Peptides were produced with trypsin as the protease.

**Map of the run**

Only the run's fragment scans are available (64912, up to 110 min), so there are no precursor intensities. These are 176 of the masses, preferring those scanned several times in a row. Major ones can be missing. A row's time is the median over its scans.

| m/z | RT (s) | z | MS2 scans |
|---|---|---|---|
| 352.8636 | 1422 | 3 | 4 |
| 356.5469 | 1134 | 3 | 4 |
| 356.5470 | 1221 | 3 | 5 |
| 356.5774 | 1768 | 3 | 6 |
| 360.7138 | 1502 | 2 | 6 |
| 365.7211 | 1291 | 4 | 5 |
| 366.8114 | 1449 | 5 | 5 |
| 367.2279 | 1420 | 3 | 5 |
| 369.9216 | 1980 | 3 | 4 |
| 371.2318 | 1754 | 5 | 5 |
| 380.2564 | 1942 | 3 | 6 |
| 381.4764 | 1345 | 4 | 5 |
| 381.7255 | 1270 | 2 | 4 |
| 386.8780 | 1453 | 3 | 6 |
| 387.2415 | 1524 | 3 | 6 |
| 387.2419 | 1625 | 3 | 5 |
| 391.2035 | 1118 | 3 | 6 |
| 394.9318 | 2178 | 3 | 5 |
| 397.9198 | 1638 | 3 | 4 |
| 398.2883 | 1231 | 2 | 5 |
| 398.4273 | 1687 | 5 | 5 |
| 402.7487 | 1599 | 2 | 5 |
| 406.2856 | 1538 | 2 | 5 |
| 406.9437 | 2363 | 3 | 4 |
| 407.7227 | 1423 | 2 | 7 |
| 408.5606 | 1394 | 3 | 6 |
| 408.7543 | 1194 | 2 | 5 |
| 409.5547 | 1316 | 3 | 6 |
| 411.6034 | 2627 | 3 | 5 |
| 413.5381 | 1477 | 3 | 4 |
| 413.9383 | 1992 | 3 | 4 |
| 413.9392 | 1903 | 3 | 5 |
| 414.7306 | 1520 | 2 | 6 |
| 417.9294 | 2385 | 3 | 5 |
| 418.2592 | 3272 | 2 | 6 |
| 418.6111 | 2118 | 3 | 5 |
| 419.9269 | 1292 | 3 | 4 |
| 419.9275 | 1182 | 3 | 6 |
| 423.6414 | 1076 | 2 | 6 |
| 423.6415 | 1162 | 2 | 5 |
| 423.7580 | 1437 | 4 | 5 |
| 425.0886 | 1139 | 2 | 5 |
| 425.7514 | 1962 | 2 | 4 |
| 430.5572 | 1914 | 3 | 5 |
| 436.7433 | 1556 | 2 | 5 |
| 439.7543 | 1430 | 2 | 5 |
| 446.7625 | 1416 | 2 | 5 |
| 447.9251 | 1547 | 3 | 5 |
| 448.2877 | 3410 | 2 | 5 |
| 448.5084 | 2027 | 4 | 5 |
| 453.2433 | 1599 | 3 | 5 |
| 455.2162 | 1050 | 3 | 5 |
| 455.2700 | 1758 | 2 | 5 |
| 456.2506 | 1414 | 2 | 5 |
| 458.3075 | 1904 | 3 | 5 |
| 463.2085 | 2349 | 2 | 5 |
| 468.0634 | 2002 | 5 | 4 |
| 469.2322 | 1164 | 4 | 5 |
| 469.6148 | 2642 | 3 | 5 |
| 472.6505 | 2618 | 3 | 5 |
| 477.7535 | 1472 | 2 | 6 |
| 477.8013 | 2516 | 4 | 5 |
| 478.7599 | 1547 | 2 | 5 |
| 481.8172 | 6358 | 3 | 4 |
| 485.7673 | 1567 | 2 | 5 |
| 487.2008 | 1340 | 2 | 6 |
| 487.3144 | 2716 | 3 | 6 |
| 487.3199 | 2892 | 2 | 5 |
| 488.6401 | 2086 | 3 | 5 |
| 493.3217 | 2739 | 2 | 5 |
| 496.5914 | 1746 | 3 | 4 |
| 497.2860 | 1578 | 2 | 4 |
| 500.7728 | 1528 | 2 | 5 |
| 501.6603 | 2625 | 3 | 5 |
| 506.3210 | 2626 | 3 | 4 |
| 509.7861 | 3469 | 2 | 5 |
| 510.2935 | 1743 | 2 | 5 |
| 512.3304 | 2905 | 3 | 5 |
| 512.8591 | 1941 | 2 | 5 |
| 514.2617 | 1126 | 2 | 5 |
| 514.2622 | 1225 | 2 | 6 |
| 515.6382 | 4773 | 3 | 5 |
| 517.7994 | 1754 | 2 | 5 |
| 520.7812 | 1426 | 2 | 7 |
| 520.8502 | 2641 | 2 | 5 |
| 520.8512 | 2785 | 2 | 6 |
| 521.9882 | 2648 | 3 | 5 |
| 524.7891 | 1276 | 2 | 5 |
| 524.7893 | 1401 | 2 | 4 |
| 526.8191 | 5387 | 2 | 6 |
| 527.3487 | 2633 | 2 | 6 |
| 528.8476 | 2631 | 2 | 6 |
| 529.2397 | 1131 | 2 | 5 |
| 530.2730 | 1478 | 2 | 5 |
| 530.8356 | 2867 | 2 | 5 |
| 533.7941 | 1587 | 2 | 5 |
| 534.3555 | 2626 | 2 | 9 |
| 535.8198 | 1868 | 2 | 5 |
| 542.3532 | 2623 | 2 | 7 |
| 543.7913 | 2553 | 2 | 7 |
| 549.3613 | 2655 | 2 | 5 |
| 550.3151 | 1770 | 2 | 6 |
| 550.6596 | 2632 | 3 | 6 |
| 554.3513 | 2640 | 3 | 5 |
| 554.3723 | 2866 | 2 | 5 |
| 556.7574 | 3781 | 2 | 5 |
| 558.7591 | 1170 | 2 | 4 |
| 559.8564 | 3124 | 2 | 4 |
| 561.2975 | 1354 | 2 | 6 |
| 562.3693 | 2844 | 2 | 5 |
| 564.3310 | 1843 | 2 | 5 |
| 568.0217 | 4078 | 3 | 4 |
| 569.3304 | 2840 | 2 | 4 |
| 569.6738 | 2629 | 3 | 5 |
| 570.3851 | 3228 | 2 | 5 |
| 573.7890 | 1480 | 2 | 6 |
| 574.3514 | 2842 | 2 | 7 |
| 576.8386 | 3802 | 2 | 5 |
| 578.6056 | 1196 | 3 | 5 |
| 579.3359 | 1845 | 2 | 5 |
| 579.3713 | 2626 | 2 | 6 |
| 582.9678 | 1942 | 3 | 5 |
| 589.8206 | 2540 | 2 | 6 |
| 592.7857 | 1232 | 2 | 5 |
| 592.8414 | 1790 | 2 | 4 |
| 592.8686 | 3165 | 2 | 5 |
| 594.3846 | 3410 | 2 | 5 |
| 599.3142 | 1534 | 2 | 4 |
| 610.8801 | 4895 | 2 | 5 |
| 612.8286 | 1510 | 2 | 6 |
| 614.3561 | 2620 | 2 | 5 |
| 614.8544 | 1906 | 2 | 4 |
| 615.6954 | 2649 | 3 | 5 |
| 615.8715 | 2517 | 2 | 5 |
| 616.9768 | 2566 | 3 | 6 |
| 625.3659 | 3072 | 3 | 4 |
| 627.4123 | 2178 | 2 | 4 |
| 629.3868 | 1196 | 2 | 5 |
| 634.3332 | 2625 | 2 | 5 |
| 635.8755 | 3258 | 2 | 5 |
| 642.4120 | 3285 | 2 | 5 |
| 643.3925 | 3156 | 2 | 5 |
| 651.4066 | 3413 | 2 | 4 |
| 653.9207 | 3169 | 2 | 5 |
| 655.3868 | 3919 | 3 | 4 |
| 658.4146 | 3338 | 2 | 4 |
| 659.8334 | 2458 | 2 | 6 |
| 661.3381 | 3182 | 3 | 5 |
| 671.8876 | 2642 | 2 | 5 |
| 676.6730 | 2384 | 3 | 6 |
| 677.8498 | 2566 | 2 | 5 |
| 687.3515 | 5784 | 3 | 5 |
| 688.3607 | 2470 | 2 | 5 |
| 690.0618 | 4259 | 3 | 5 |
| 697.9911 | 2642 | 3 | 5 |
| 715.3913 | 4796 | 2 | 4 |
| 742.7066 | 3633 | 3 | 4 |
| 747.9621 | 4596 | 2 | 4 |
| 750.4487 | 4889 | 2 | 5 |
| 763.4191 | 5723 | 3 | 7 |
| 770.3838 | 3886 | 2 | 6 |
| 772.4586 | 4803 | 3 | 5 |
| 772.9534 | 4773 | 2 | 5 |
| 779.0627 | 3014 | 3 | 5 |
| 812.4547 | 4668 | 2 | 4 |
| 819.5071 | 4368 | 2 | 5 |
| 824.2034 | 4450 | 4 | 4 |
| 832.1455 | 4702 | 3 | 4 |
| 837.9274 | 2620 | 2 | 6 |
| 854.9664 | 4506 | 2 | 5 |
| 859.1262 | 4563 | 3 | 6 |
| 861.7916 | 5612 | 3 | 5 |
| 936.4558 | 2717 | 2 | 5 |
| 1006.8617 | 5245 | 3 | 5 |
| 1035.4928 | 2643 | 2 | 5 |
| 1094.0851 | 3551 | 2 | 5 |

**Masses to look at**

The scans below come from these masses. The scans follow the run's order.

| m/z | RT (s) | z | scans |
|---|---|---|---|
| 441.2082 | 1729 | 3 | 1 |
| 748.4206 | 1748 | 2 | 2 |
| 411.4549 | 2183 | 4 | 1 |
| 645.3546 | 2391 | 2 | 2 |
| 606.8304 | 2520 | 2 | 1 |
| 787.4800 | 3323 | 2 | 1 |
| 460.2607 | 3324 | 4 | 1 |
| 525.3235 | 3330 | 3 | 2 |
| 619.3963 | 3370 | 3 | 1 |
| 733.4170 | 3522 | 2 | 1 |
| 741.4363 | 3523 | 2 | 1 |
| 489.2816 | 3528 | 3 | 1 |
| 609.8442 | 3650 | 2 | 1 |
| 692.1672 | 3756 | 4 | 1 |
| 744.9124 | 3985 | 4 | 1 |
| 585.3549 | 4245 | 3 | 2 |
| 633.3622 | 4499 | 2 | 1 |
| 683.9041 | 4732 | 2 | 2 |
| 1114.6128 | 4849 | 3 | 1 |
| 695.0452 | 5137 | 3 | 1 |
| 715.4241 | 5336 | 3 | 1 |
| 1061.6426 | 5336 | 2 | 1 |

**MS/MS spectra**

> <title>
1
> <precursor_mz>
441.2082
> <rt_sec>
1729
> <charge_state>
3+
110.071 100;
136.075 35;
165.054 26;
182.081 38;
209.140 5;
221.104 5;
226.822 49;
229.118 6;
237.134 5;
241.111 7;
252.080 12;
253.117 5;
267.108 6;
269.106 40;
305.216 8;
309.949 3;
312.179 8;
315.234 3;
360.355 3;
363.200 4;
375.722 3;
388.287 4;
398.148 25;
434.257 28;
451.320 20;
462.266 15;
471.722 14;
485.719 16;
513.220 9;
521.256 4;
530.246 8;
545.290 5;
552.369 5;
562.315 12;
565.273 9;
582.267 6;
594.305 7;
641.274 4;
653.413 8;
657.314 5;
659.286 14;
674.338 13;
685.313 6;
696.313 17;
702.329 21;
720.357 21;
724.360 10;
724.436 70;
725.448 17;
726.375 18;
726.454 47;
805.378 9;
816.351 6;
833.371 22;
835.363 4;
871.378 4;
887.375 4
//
Likeliest peptide: MHEALNHHVAY
Probability: 99%
Peak identities: 110.071 (imm. H), 136.075 (imm. Y), 182.081 (y1), 241.111 (a2), 253.117 (y2), 269.106 (b2), 398.148 (b3), 485.719 (b8^2), 582.267 (b5), 696.313 (b6), 805.378 (a7), 816.351 (b7-NH3), 833.371 (b7)

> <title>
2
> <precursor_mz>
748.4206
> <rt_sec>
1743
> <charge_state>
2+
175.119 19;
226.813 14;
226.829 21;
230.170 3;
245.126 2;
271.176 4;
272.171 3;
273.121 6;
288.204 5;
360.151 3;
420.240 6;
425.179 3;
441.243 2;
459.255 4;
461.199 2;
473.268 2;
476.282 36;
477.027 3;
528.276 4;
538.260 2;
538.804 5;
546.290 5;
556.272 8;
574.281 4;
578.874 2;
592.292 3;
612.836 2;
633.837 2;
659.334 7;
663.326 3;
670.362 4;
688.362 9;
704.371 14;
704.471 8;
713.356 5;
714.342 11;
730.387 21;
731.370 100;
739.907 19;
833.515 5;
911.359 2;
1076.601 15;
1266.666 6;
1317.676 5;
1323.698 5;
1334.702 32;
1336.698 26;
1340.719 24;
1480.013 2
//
Likeliest peptide: [+304.2071]-DNEEK[+304.2071]PR
Probability: 95%
Peak identities: 175.119 (y1), 272.171 (y2), 420.240 (b1), 473.268 (y5-NH3^2), 538.804 (y6^2), 612.836 (b5^2), 663.326 (b3), 704.471 (y3), 739.907 (prec-NH3^2), 833.515 (y4), 1076.601 (y6)

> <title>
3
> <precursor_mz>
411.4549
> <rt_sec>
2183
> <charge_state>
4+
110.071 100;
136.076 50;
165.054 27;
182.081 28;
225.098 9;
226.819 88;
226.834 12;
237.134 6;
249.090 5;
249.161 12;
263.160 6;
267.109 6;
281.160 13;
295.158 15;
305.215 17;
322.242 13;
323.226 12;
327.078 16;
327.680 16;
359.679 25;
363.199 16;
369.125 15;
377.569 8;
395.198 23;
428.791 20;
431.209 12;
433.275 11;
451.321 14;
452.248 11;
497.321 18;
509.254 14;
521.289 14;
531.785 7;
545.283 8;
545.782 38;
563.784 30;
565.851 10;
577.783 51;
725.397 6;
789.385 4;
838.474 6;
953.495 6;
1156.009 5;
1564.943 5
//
Likeliest peptide: [+304.2071]-M[+15.9949]HEALN[+0.9840]HHVAY
Probability: 95%
Peak identities: 110.071 (imm. H), 136.076 (imm. Y), 182.081 (y1), 237.134 (internal HV), 267.109 (internal HE), 295.158 (b2^2), 305.215 (whole tag), 359.679 (b3^2), 395.198 (b4^2), 431.209 (b8^3), 452.248 (b1), 509.254 (b6^2), 577.783 (b7^2), 789.385 (b4), 838.474 (b5-CH4SO), 953.495 (b6-CH4SO)

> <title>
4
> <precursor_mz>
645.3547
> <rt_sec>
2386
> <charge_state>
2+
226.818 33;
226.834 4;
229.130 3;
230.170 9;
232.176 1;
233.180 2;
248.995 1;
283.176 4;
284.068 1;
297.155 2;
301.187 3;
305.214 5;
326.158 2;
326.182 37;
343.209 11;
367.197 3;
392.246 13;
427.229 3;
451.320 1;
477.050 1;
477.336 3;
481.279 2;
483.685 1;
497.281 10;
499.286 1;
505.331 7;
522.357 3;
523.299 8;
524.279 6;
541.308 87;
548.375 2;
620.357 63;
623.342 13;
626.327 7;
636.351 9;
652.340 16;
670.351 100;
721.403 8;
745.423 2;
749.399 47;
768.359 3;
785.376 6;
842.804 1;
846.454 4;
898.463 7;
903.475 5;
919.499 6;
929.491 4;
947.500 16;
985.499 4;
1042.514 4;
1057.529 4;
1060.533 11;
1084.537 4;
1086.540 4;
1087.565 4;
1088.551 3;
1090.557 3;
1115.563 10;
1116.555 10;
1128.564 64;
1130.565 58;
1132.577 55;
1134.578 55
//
Likeliest peptide: [+304.2071]-SLDEPTPAR
Probability: 99%
Peak identities: 229.130 (y2-NH3), 305.214 (whole tag), 326.182 (y3-NH3), 343.209 (y3), 367.197 (internal PTPA), 392.246 (b1), 427.229 (y4-NH3), 477.336 (a2), 505.331 (b2), 523.299 (y5-H2O), 524.279 (y5-NH3), 541.308 (y5), 620.357 (b3), 636.351 (prec-H2O^2), 652.340 (y6-H2O), 670.351 (y6), 721.403 (a4), 749.399 (b4), 768.359 (y7-NH3), 785.376 (y7), 846.454 (b5), 898.463 (y8), 919.499 (a6), 929.491 (b6-H2O), 947.500 (b6)

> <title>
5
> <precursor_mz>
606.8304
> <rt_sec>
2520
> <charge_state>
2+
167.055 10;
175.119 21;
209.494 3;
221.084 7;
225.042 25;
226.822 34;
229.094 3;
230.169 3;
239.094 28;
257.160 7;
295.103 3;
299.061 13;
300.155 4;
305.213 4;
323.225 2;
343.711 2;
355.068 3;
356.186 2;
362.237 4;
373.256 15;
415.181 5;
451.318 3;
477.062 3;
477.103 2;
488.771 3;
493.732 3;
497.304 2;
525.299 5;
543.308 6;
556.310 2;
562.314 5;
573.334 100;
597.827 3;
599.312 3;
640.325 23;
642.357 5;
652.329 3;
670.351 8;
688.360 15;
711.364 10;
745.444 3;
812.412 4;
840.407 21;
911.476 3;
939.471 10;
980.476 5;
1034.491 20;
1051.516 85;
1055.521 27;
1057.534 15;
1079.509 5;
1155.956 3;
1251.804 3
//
Likeliest peptide: [+304.2071]-GYN[+0.9840]AEVVR
Probability: 99%
Peak identities: 175.119 (y1), 257.160 (y2-NH3), 300.155 (internal AEV), 305.213 (whole tag), 362.237 (b1), 373.256 (y3), 415.181 (internal N[+0.9840]AEV), 497.304 (a2), 525.299 (b2), 556.310 (y5-NH3), 573.334 (y5), 597.827 (prec-H2O^2), 640.325 (b3), 670.351 (y6-H2O), 688.360 (y6), 711.364 (b4), 812.412 (a5), 840.407 (b5), 911.476 (a6), 939.471 (b6)

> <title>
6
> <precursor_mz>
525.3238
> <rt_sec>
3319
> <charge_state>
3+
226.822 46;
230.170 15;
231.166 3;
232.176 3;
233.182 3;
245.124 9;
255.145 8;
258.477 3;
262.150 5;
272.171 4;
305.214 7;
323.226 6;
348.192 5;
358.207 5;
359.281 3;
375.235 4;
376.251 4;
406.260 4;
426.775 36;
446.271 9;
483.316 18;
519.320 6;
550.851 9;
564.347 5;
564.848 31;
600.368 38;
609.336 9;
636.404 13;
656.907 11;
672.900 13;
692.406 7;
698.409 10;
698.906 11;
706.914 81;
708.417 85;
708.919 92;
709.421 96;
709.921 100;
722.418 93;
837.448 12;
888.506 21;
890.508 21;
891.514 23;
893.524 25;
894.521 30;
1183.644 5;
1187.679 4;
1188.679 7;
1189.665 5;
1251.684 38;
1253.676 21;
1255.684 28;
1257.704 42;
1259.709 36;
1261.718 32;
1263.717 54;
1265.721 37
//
Likeliest peptide: [+304.2071]-K[+304.2071]DLYALSR
Probability: 99%
Peak identities: 245.124 (y2-NH3), 262.150 (y2), 305.214 (whole tag), 348.192 (internal LYA), 358.207 (y3-NH3), 375.235 (y3), 426.775 (b2^2), 446.271 (y4), 483.316 (b3^2), 519.320 (prec-H2O^3), 564.848 (b4^2), 600.368 (b5^2), 609.336 (y5), 656.907 (b6^2), 722.418 (y6), 837.448 (y7)

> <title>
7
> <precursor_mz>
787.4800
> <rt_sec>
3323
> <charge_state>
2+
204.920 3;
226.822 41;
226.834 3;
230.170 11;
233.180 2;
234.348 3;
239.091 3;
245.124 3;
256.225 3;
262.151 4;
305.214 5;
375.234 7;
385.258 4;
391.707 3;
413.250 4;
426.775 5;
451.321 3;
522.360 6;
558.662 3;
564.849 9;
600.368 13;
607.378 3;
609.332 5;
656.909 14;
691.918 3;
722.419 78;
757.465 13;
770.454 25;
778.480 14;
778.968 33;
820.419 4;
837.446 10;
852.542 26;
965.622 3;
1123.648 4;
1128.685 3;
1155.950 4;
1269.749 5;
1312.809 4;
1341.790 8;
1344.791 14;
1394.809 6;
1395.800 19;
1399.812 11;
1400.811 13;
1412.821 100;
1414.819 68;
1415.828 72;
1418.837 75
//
Same neutral mass as scan 6, in a different charge state and at about the same time. Shared peaks include scan 6's b4^2, b5^2, b6^2, y2, y3, y5, y6 and y7.
Likeliest peptide: [+304.2071]-K[+304.2071]DLYALSR
Probability: 99%
Peak identities: 245.124 (y2-NH3), 262.151 (y2), 305.214 (whole tag), 375.234 (y3), 564.849 (b4^2), 600.368 (b5^2), 609.332 (y5), 656.909 (b6^2), 691.918 (b7-NH3^2), 722.419 (y6), 778.480 (prec-H2O^2), 778.968 (prec-NH3^2), 820.419 (y7-NH3), 837.446 (y7), 852.542 (b2), 965.622 (b3), 1128.685 (b4), 1312.809 (b6)

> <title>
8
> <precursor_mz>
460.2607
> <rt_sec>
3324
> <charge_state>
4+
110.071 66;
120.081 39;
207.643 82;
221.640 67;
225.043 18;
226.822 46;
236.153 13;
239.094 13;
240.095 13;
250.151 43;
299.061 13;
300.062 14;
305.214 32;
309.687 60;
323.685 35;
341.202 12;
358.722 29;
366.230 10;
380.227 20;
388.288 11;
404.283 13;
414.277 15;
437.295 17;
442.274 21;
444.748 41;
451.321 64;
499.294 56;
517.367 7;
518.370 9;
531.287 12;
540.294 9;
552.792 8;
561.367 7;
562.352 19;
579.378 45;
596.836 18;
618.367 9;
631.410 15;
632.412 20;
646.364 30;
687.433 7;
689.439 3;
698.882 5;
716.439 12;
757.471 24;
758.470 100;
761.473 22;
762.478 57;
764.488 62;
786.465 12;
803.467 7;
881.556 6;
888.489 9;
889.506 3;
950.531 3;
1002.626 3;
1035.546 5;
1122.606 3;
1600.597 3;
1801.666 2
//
Likeliest peptide: [+304.2071]-HGFLEFSHQK[+304.2071]
Probability: 99%
Peak identities: 110.071 (imm. H), 120.081 (imm. F), 221.640 (b1^2), 250.151 (b2^2), 305.214 (whole tag), 323.685 (b3^2), 358.722 (y3^2), 380.227 (b4^2), 414.277 (a1), 442.274 (b1), 444.748 (b5^2), 451.321 (y1), 499.294 (b2), 531.287 (y6-H2O^2), 540.294 (y6^2), 552.792 (b7-H2O^2), 561.367 (y2-H2O), 562.352 (y2-NH3), 579.378 (y2), 596.836 (y7^2), 618.367 (a3), 646.364 (b3), 698.882 (y9^2), 716.439 (y3), 803.467 (y4), 888.489 (b5), 950.531 (y5)

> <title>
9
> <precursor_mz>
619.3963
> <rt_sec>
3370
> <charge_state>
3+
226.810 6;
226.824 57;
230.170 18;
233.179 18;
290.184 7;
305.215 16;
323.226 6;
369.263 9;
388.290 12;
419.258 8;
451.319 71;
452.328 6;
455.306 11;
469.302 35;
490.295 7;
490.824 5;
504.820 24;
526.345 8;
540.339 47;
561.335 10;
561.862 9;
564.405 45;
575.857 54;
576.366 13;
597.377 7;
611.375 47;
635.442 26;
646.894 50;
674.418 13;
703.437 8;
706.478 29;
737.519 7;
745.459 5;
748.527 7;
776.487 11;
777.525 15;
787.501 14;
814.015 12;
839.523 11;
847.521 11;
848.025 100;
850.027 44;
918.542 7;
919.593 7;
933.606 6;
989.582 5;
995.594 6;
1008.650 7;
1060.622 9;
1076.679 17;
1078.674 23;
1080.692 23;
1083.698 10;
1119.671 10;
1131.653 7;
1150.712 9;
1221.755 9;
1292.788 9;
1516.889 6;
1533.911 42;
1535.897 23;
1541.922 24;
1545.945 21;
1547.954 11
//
Likeliest peptide: [+304.2071]-K[+304.2071]AEAAAAALK[+304.2071]
Probability: 99%
Peak identities: 305.215 (whole tag), 369.263 (b1^2), 451.319 (y1), 469.302 (b3^2), 504.820 (b4^2), 540.339 (b5^2), 564.405 (y2), 575.857 (b6^2), 611.375 (b7^2), 635.442 (y3), 646.894 (b8^2), 703.437 (b9^2), 706.478 (y4), 737.519 (b1), 777.525 (y5), 919.593 (y7), 1119.671 (y9), 1150.712 (b6), 1221.755 (b7), 1292.788 (b8)

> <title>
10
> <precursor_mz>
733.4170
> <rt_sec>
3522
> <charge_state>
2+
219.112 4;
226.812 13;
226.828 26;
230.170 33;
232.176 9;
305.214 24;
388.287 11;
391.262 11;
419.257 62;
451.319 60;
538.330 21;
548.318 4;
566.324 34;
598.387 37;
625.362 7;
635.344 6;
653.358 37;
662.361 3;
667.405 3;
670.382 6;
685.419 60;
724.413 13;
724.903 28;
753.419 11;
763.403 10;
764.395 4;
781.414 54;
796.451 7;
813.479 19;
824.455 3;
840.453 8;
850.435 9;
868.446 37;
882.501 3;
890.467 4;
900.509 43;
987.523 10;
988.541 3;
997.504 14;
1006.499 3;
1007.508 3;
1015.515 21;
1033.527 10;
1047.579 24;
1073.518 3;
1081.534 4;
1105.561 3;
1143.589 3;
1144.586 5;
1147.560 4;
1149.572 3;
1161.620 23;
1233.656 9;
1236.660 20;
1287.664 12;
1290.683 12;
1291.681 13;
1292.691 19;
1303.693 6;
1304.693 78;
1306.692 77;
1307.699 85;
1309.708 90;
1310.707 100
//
Likeliest peptide: [+304.2071]-NFSQSFK[+304.2071]
Probability: 99%
Peak identities: 305.214 (whole tag), 391.262 (a1), 419.257 (b1), 451.319 (y1), 538.330 (a2), 548.318 (b2-H2O), 566.324 (b2), 598.387 (y2), 625.362 (a3), 635.344 (b3-H2O), 653.358 (b3), 667.405 (y3-H2O), 685.419 (y3), 724.413 (prec-H2O^2), 724.903 (prec-NH3^2), 753.419 (a4), 763.403 (b4-H2O), 764.395 (b4-NH3), 781.414 (b4), 796.451 (y4-NH3), 813.479 (y4), 840.453 (a5), 850.435 (b5-H2O), 868.446 (b5), 882.501 (y5-H2O), 900.509 (y5), 987.523 (a6), 997.504 (b6-H2O), 1015.515 (b6), 1047.579 (y6)

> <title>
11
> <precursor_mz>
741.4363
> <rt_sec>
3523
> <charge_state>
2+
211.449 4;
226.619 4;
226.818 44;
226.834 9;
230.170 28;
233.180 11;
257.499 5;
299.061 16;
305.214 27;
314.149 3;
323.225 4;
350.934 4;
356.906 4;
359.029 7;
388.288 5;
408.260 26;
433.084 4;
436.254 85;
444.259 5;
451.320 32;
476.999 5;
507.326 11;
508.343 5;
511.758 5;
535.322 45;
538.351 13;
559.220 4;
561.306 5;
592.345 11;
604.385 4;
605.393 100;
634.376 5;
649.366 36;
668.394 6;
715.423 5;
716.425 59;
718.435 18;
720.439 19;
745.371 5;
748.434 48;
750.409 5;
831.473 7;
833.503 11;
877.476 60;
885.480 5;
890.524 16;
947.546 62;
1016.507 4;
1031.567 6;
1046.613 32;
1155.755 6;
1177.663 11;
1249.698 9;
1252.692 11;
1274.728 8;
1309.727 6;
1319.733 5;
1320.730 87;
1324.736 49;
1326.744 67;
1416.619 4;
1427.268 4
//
Likeliest peptide: [+304.2071]-MVGGVT[+27.9949]PGK[+304.2071]
Probability: 90%
Peak identities: 305.214 (whole tag), 408.260 (a1), 436.254 (b1), 451.320 (y1), 507.326 (a2), 508.343 (y2), 535.322 (b2), 592.345 (b3), 605.393 (y3), 649.366 (b4), 716.425 (y4-H2O), 720.439 (a5), 748.434 (b5), 833.503 (y5), 877.476 (b6), 890.524 (y6), 947.546 (y7), 1046.613 (y8)

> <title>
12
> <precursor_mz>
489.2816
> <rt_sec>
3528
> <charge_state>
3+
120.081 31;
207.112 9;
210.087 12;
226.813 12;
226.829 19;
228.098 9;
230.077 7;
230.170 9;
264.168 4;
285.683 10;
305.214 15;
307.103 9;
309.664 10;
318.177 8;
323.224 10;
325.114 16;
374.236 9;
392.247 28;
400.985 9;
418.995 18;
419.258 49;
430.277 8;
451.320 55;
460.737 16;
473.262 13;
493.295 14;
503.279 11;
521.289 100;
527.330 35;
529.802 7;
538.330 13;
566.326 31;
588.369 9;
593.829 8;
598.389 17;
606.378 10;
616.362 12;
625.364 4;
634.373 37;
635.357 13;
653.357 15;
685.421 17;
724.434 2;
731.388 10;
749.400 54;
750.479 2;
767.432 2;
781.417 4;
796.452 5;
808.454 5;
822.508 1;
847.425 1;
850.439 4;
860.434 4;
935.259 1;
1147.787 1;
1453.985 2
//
Same neutral mass as scan 10, in a different charge state and at about the same time. The peaks in common include scan 10's b1, b2, b3, b4, y1, y2 and y3.
Likeliest peptide: [+304.2071]-NFSQSFK[+304.2071]
Probability: 99%
Peak identities: 120.081 (imm. F), 305.214 (whole tag), 419.258 (b1), 451.320 (y1), 538.330 (a2), 566.326 (b2), 598.389 (y2), 625.364 (a3), 653.357 (b3), 685.421 (y3), 781.417 (b4), 796.452 (y4-NH3), 850.439 (b5-H2O)

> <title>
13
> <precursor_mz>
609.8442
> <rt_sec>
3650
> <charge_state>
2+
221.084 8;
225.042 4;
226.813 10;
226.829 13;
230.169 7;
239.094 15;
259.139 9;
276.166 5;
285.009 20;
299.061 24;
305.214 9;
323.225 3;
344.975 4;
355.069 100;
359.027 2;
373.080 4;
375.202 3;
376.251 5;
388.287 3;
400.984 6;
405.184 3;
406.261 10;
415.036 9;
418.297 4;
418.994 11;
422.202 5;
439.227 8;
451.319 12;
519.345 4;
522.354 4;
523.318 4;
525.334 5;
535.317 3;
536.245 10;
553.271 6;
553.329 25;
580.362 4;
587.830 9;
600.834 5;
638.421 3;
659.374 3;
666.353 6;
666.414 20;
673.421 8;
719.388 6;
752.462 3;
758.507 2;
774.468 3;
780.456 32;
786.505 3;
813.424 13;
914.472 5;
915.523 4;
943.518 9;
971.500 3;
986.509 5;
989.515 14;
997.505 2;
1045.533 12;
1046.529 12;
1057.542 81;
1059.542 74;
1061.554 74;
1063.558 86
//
Likeliest peptide: [+304.2071]-TFLNYTR
Probability: 99%
Peak identities: 259.139 (y2-NH3), 276.166 (y2), 305.214 (whole tag), 406.261 (b1), 422.202 (y3-NH3), 439.227 (y3), 525.334 (a2), 535.317 (b2-H2O), 536.245 (y4-NH3), 553.271 (y4), 553.329 (b2), 600.834 (prec-H2O^2), 638.421 (a3), 666.353 (y5), 666.414 (b3), 752.462 (a4), 780.456 (b4), 813.424 (y6), 915.523 (a5), 943.518 (b5)

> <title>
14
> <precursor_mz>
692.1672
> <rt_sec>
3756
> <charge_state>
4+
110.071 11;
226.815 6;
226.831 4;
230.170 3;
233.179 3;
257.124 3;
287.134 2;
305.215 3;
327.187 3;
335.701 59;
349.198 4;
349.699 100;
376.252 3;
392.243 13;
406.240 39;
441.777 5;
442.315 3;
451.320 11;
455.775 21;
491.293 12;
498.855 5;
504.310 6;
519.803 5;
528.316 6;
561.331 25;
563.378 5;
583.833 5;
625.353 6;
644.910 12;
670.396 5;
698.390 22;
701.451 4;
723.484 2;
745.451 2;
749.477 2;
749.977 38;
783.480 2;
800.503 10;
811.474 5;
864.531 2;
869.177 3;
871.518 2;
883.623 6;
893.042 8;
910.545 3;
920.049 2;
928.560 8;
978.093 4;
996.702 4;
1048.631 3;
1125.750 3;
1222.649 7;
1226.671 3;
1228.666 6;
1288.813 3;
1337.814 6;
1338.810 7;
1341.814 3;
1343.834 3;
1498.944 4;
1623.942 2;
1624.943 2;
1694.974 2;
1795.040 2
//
Likeliest peptide: [+304.2071]-AQGHIVAGQTPLYEIK[+304.2071]K[+304.2071]
Probability: 99%
Peak identities: 110.071 (imm. H), 257.124 (internal AGQ), 287.134 (internal GQT), 305.215 (whole tag), 349.699 (b4^2), 376.252 (b1), 406.240 (b5^2), 442.315 (y2^2), 451.320 (y1), 455.775 (b6^2), 491.293 (b7^2), 498.855 (y3^2), 504.310 (b2), 519.803 (b8^2), 561.331 (b3), 563.378 (y4^2), 583.833 (b9^2), 625.353 (b10-H2O^2), 644.910 (y5^2), 670.396 (a4), 698.390 (b4), 701.451 (y6^2), 749.977 (y7^2), 783.480 (a5), 800.503 (y8^2), 811.474 (b5), 864.531 (y9^2), 883.623 (y2), 893.042 (y10^2), 910.545 (b6), 920.049 (y11-NH3^2), 928.560 (y11^2), 978.093 (y12^2), 996.702 (y3), 1048.631 (internal PLYEIK[+304.2071]), 1125.750 (y4), 1288.813 (y5), 1498.944 (y7)

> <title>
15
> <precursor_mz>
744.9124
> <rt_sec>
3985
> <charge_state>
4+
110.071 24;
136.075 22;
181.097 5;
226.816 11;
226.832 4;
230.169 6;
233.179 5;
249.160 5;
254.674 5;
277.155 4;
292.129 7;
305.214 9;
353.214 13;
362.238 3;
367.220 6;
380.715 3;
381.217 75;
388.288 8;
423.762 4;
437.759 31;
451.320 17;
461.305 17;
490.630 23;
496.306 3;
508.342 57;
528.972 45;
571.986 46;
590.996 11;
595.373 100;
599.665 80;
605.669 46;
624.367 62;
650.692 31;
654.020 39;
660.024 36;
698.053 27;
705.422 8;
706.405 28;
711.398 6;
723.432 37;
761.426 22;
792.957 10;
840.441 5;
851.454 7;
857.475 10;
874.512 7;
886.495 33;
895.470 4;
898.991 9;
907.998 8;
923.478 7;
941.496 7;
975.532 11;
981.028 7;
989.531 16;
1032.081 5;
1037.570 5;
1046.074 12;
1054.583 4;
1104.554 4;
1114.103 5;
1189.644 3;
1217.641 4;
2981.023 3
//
Likeliest peptide: [+304.2071]-GVYHLYK[+304.2071]DETYLYQSGK[+304.2071]
Probability: 99%
Peak identities: 110.071 (imm. H), 136.075 (imm. Y), 249.160 (internal LY-CO), 254.674 (y2^2), 277.155 (internal LY), 292.129 (internal YQ), 305.214 (whole tag), 353.214 (y4-H2O^2), 362.238 (b1), 381.217 (b4^2), 437.759 (b5^2), 451.320 (y1), 461.305 (b2), 490.630 (b7^3), 508.342 (y2), 528.972 (b8^3), 571.986 (b9^3), 595.373 (y3), 605.669 (b10^3), 624.367 (b3), 660.024 (b11^3), 705.422 (y4-H2O), 706.405 (y4-NH3), 711.398 (internal YK[+304.2071]D), 723.432 (y4), 761.426 (b4), 792.957 (b8^2), 840.441 (internal YK[+304.2071]DE), 857.475 (b9^2), 874.512 (b5), 886.495 (y5), 898.991 (b10-H2O^2), 907.998 (b10^2), 989.531 (b11^2), 1037.570 (b6), 1046.074 (b12^2)

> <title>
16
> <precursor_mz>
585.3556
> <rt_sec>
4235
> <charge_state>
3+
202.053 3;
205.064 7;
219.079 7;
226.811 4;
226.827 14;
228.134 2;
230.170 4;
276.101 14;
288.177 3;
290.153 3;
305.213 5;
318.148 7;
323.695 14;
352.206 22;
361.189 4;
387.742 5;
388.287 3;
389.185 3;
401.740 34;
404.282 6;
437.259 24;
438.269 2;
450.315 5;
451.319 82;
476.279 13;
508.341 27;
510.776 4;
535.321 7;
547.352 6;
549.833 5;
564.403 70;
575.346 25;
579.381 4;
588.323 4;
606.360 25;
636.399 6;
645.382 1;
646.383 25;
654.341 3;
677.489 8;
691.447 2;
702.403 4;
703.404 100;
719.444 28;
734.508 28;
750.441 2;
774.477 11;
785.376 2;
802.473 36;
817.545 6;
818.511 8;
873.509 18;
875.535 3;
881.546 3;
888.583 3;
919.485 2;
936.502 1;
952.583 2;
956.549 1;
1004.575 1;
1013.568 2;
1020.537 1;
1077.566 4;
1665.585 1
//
Likeliest peptide: [+304.2071]-GNVAGVAM[+15.9949]GLIK[+304.2071]
Probability: 99%
Peak identities: 205.064 (internal M[+15.9949]G), 219.079 (internal AM[+15.9949]), 228.134 (internal VAG), 276.101 (internal AM[+15.9949]G), 305.213 (whole tag), 318.148 (internal VAM[+15.9949]), 389.185 (internal AM[+15.9949]GL), 451.319 (y1), 476.279 (b2), 547.352 (a3), 564.403 (y2), 575.346 (b3), 646.383 (b4), 677.489 (y3), 703.404 (b5), 734.508 (y4), 774.477 (a6), 802.473 (b6), 817.545 (y5-CH4SO), 873.509 (b7), 881.546 (y5), 888.583 (y6-CH4SO), 952.583 (y6), 956.549 (b8-CH4SO), 1013.568 (b9-CH4SO), 1020.537 (b8), 1077.566 (b9)

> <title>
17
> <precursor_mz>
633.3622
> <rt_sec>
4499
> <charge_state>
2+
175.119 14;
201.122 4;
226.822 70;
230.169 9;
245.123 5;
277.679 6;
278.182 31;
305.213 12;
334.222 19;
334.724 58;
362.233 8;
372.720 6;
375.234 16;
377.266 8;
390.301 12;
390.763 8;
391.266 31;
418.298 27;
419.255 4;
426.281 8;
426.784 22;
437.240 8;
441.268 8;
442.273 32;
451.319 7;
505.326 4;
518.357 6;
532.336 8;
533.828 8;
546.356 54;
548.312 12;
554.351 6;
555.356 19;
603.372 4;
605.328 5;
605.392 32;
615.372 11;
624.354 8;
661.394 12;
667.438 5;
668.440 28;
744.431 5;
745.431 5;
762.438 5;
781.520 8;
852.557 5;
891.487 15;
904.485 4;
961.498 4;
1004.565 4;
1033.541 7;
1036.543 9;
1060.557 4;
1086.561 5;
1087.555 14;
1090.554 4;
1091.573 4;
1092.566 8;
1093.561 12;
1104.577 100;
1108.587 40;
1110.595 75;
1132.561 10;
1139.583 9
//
Likeliest peptide: [+304.2071]-GWLTELSR
Probability: 90%
Peak identities: 175.119 (y1), 245.123 (y2-NH3), 305.213 (whole tag), 362.233 (b1), 375.234 (y3), 548.312 (b2), 605.328 (y5), 624.354 (prec-H2O^2), 661.394 (b3), 744.431 (b4-H2O), 762.438 (b4), 891.487 (b5), 904.485 (y7), 1004.565 (b6)

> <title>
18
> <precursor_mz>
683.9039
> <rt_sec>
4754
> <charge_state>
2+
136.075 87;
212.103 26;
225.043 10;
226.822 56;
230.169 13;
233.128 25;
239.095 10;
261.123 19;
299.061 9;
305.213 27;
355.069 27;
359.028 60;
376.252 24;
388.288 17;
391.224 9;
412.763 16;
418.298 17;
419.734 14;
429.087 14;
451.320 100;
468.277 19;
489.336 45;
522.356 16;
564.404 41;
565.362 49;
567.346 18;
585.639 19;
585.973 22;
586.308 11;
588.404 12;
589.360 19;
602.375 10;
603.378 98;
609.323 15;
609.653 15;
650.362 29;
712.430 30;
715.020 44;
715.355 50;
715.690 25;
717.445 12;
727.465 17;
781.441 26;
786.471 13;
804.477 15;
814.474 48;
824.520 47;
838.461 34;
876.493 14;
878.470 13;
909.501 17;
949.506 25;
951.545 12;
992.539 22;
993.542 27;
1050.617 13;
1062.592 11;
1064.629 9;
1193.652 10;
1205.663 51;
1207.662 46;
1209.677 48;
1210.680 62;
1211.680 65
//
Likeliest peptide: [+304.2071]-LAVESFLQR
Probability: 90%
Peak identities: 305.213 (whole tag), 418.298 (b1), 489.336 (b2), 588.404 (b3), 650.362 (y5), 717.445 (b4), 786.471 (b5-H2O), 804.477 (b5), 878.470 (y7), 949.506 (y8), 951.545 (b6), 1064.629 (b7)
Likely co-fragmented peptide: [+304.2071]-YVDVGATYYFNK[+304.2071], charge 3, m/z 683.37; its peaks: 451.320 (y1), 565.362 (y2), 567.346 (b2), 712.430 (y3), 781.441 (b4), 838.461 (b5), 909.501 (b6)

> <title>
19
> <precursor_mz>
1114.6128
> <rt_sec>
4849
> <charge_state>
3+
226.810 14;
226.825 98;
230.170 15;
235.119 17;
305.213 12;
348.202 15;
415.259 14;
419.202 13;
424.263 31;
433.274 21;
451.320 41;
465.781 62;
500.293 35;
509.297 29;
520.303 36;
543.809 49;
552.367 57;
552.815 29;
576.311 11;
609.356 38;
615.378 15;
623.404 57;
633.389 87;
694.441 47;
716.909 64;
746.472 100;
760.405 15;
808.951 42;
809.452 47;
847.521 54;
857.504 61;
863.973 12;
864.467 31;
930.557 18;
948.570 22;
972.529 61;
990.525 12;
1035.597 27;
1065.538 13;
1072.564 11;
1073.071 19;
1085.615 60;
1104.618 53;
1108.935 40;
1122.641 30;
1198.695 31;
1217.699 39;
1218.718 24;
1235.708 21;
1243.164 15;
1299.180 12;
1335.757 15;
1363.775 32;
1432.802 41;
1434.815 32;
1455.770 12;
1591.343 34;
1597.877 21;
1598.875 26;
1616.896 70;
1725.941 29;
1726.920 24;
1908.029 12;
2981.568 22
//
Likeliest peptide: [+304.2071]-GASIITTSSIQAYQPSPHLLDYAATK[+304.2071]
Probability: 99%
Peak identities: 235.119 (internal PH), 305.213 (whole tag), 348.202 (internal PHL), 415.259 (b2-H2O), 419.202 (internal PSPH), 433.274 (b2), 451.320 (y1), 520.303 (b3), 552.367 (y2), 576.311 (internal PHLLD), 615.378 (b4-H2O), 623.404 (y3), 633.389 (b4), 694.441 (y4), 716.909 (y10^2), 746.472 (b5), 808.951 (y12^2), 809.452 (y12^2 isotope), 847.521 (b6), 857.504 (y5), 863.973 (y13-H2O^2), 864.467 (y13-NH3^2), 930.557 (b7-H2O), 948.570 (b7), 972.529 (y6), 1035.597 (b8), 1072.564 (b18^2), 1073.071 (b18^2 isotope), 1085.615 (y7), 1104.618 (b9-H2O), 1108.935 (prec-NH3^3), 1122.641 (b9), 1198.695 (y8), 1217.699 (b10-H2O), 1235.708 (b10), 1243.164 (b21^2), 1335.757 (y9), 1363.775 (b11), 1432.802 (y10), 1434.815 (b12), 1597.877 (b13), 1598.875 (y12-H2O), 1616.896 (y12), 1725.941 (b14), 1908.029 (y14)

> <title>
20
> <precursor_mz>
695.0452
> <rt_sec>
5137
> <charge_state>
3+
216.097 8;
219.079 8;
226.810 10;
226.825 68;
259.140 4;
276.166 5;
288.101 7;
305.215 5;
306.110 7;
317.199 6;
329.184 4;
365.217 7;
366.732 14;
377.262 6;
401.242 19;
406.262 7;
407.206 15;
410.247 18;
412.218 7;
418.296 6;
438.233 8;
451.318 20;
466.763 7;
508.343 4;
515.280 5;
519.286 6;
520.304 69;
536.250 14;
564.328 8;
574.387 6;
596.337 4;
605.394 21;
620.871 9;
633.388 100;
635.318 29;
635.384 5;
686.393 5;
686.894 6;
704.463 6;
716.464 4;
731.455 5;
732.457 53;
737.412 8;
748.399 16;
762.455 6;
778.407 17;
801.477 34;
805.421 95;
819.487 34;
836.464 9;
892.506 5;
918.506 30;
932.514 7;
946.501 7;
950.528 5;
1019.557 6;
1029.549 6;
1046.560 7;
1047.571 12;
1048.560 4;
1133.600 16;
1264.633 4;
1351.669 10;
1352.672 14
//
Likeliest peptide: [+304.2071]-TNIVSMSQLGLVEMTR
Probability: 99%
Peak identities: 216.097 (internal SQ), 219.079 (internal SM), 259.140 (y2-NH3), 276.166 (y2), 288.101 (internal SMS-H2O), 305.215 (whole tag), 306.110 (internal SMS), 329.184 (internal SQL), 406.262 (b1), 407.206 (y3), 520.304 (b2), 536.250 (y4), 605.394 (a3), 633.388 (b3), 635.318 (y5), 704.463 (a4), 732.457 (b4), 748.399 (y6), 801.477 (b5-H2O), 805.421 (y7), 819.487 (b5), 918.506 (y8), 932.514 (b6-H2O), 950.528 (b6), 1019.557 (b7-H2O), 1046.560 (y9), 1133.600 (y10), 1264.633 (y11), 1351.669 (y12), 1352.672 (y12 isotope)

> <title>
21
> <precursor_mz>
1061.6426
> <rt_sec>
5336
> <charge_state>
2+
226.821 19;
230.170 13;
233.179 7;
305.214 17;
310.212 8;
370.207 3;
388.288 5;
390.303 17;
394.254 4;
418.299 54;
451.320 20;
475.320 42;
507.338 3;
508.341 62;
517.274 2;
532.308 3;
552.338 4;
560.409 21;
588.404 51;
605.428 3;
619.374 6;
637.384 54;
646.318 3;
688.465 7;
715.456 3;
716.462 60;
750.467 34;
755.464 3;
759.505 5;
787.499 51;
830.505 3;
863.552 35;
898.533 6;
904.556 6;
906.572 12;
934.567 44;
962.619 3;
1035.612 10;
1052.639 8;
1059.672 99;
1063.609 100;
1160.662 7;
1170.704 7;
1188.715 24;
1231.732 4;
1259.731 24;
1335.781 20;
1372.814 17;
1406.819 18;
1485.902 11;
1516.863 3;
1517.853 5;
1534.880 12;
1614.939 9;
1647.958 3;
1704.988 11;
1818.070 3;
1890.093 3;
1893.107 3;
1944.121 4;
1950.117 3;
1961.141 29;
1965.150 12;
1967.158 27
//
Likeliest peptide: [+304.2071]-LGIQAFEPVLIEGK[+304.2071]
Probability: 99%
Peak identities: 305.214 (whole tag), 310.212 (internal PVL), 370.207 (internal GIQA), 390.303 (a1), 418.299 (b1), 451.320 (y1), 475.320 (b2), 508.341 (y2), 552.338 (internal PVLIE), 560.409 (a3), 588.404 (b3), 619.374 (y3-H2O), 637.384 (y3), 688.465 (a4), 716.462 (b4), 750.467 (y4), 759.505 (a5), 787.499 (b5), 863.552 (y5), 906.572 (a6), 934.567 (b6), 962.619 (y6), 1035.612 (a7), 1052.639 (prec-H2O^2), 1059.672 (y7), 1063.609 (b7), 1160.662 (b8), 1170.704 (y8-H2O), 1188.715 (y8), 1231.732 (a9), 1259.731 (b9), 1335.781 (y9), 1372.814 (b10), 1406.819 (y10), 1485.902 (b11), 1516.863 (y11-H2O), 1517.853 (y11-NH3), 1534.880 (y11), 1614.939 (b12), 1647.958 (y12), 1704.988 (y13)

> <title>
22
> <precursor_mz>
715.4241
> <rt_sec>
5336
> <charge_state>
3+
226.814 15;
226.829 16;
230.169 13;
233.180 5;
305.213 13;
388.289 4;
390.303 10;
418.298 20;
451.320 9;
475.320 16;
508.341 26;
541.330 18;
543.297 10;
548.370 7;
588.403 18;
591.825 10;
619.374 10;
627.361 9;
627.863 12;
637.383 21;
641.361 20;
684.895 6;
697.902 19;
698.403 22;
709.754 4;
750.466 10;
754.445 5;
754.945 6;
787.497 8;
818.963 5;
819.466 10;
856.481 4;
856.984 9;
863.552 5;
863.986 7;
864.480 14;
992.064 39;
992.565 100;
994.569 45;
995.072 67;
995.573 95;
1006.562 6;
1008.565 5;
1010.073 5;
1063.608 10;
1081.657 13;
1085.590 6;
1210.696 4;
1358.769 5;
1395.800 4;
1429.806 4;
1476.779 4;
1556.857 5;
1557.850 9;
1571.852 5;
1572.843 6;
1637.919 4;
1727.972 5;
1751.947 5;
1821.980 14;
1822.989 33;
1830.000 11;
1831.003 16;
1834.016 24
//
Likeliest peptide: unknown

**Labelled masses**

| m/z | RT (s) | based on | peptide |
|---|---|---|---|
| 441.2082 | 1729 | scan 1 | MHEALNHHVAY |
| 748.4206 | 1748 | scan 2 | [+304.2071]-DNEEK[+304.2071]PR |
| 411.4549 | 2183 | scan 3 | [+304.2071]-M[+15.9949]HEALN[+0.9840]HHVAY |
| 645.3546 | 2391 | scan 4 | [+304.2071]-SLDEPTPAR |
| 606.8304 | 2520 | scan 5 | [+304.2071]-GYN[+0.9840]AEVVR |
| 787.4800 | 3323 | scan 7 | [+304.2071]-K[+304.2071]DLYALSR |
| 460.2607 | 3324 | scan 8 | [+304.2071]-HGFLEFSHQK[+304.2071] |
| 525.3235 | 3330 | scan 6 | [+304.2071]-K[+304.2071]DLYALSR |
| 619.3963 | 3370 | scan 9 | [+304.2071]-K[+304.2071]AEAAAAALK[+304.2071] |
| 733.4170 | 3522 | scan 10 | [+304.2071]-NFSQSFK[+304.2071] |
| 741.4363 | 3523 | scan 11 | [+304.2071]-MVGGVT[+27.9949]PGK[+304.2071] |
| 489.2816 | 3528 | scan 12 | [+304.2071]-NFSQSFK[+304.2071] |
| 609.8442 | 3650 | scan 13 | [+304.2071]-TFLNYTR |
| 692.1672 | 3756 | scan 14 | [+304.2071]-AQGHIVAGQTPLYEIK[+304.2071]K[+304.2071] |
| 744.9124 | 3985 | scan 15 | [+304.2071]-GVYHLYK[+304.2071]DETYLYQSGK[+304.2071] |
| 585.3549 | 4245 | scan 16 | [+304.2071]-GNVAGVAM[+15.9949]GLIK[+304.2071] |
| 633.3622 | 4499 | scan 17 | [+304.2071]-GWLTELSR |
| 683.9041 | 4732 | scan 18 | [+304.2071]-LAVESFLQR |
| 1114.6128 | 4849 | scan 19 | [+304.2071]-GASIITTSSIQAYQPSPHLLDYAATK[+304.2071] |
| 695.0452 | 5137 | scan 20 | [+304.2071]-TNIVSMSQLGLVEMTR |
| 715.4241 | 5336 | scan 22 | unknown |
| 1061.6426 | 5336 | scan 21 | [+304.2071]-LGIQAFEPVLIEGK[+304.2071] |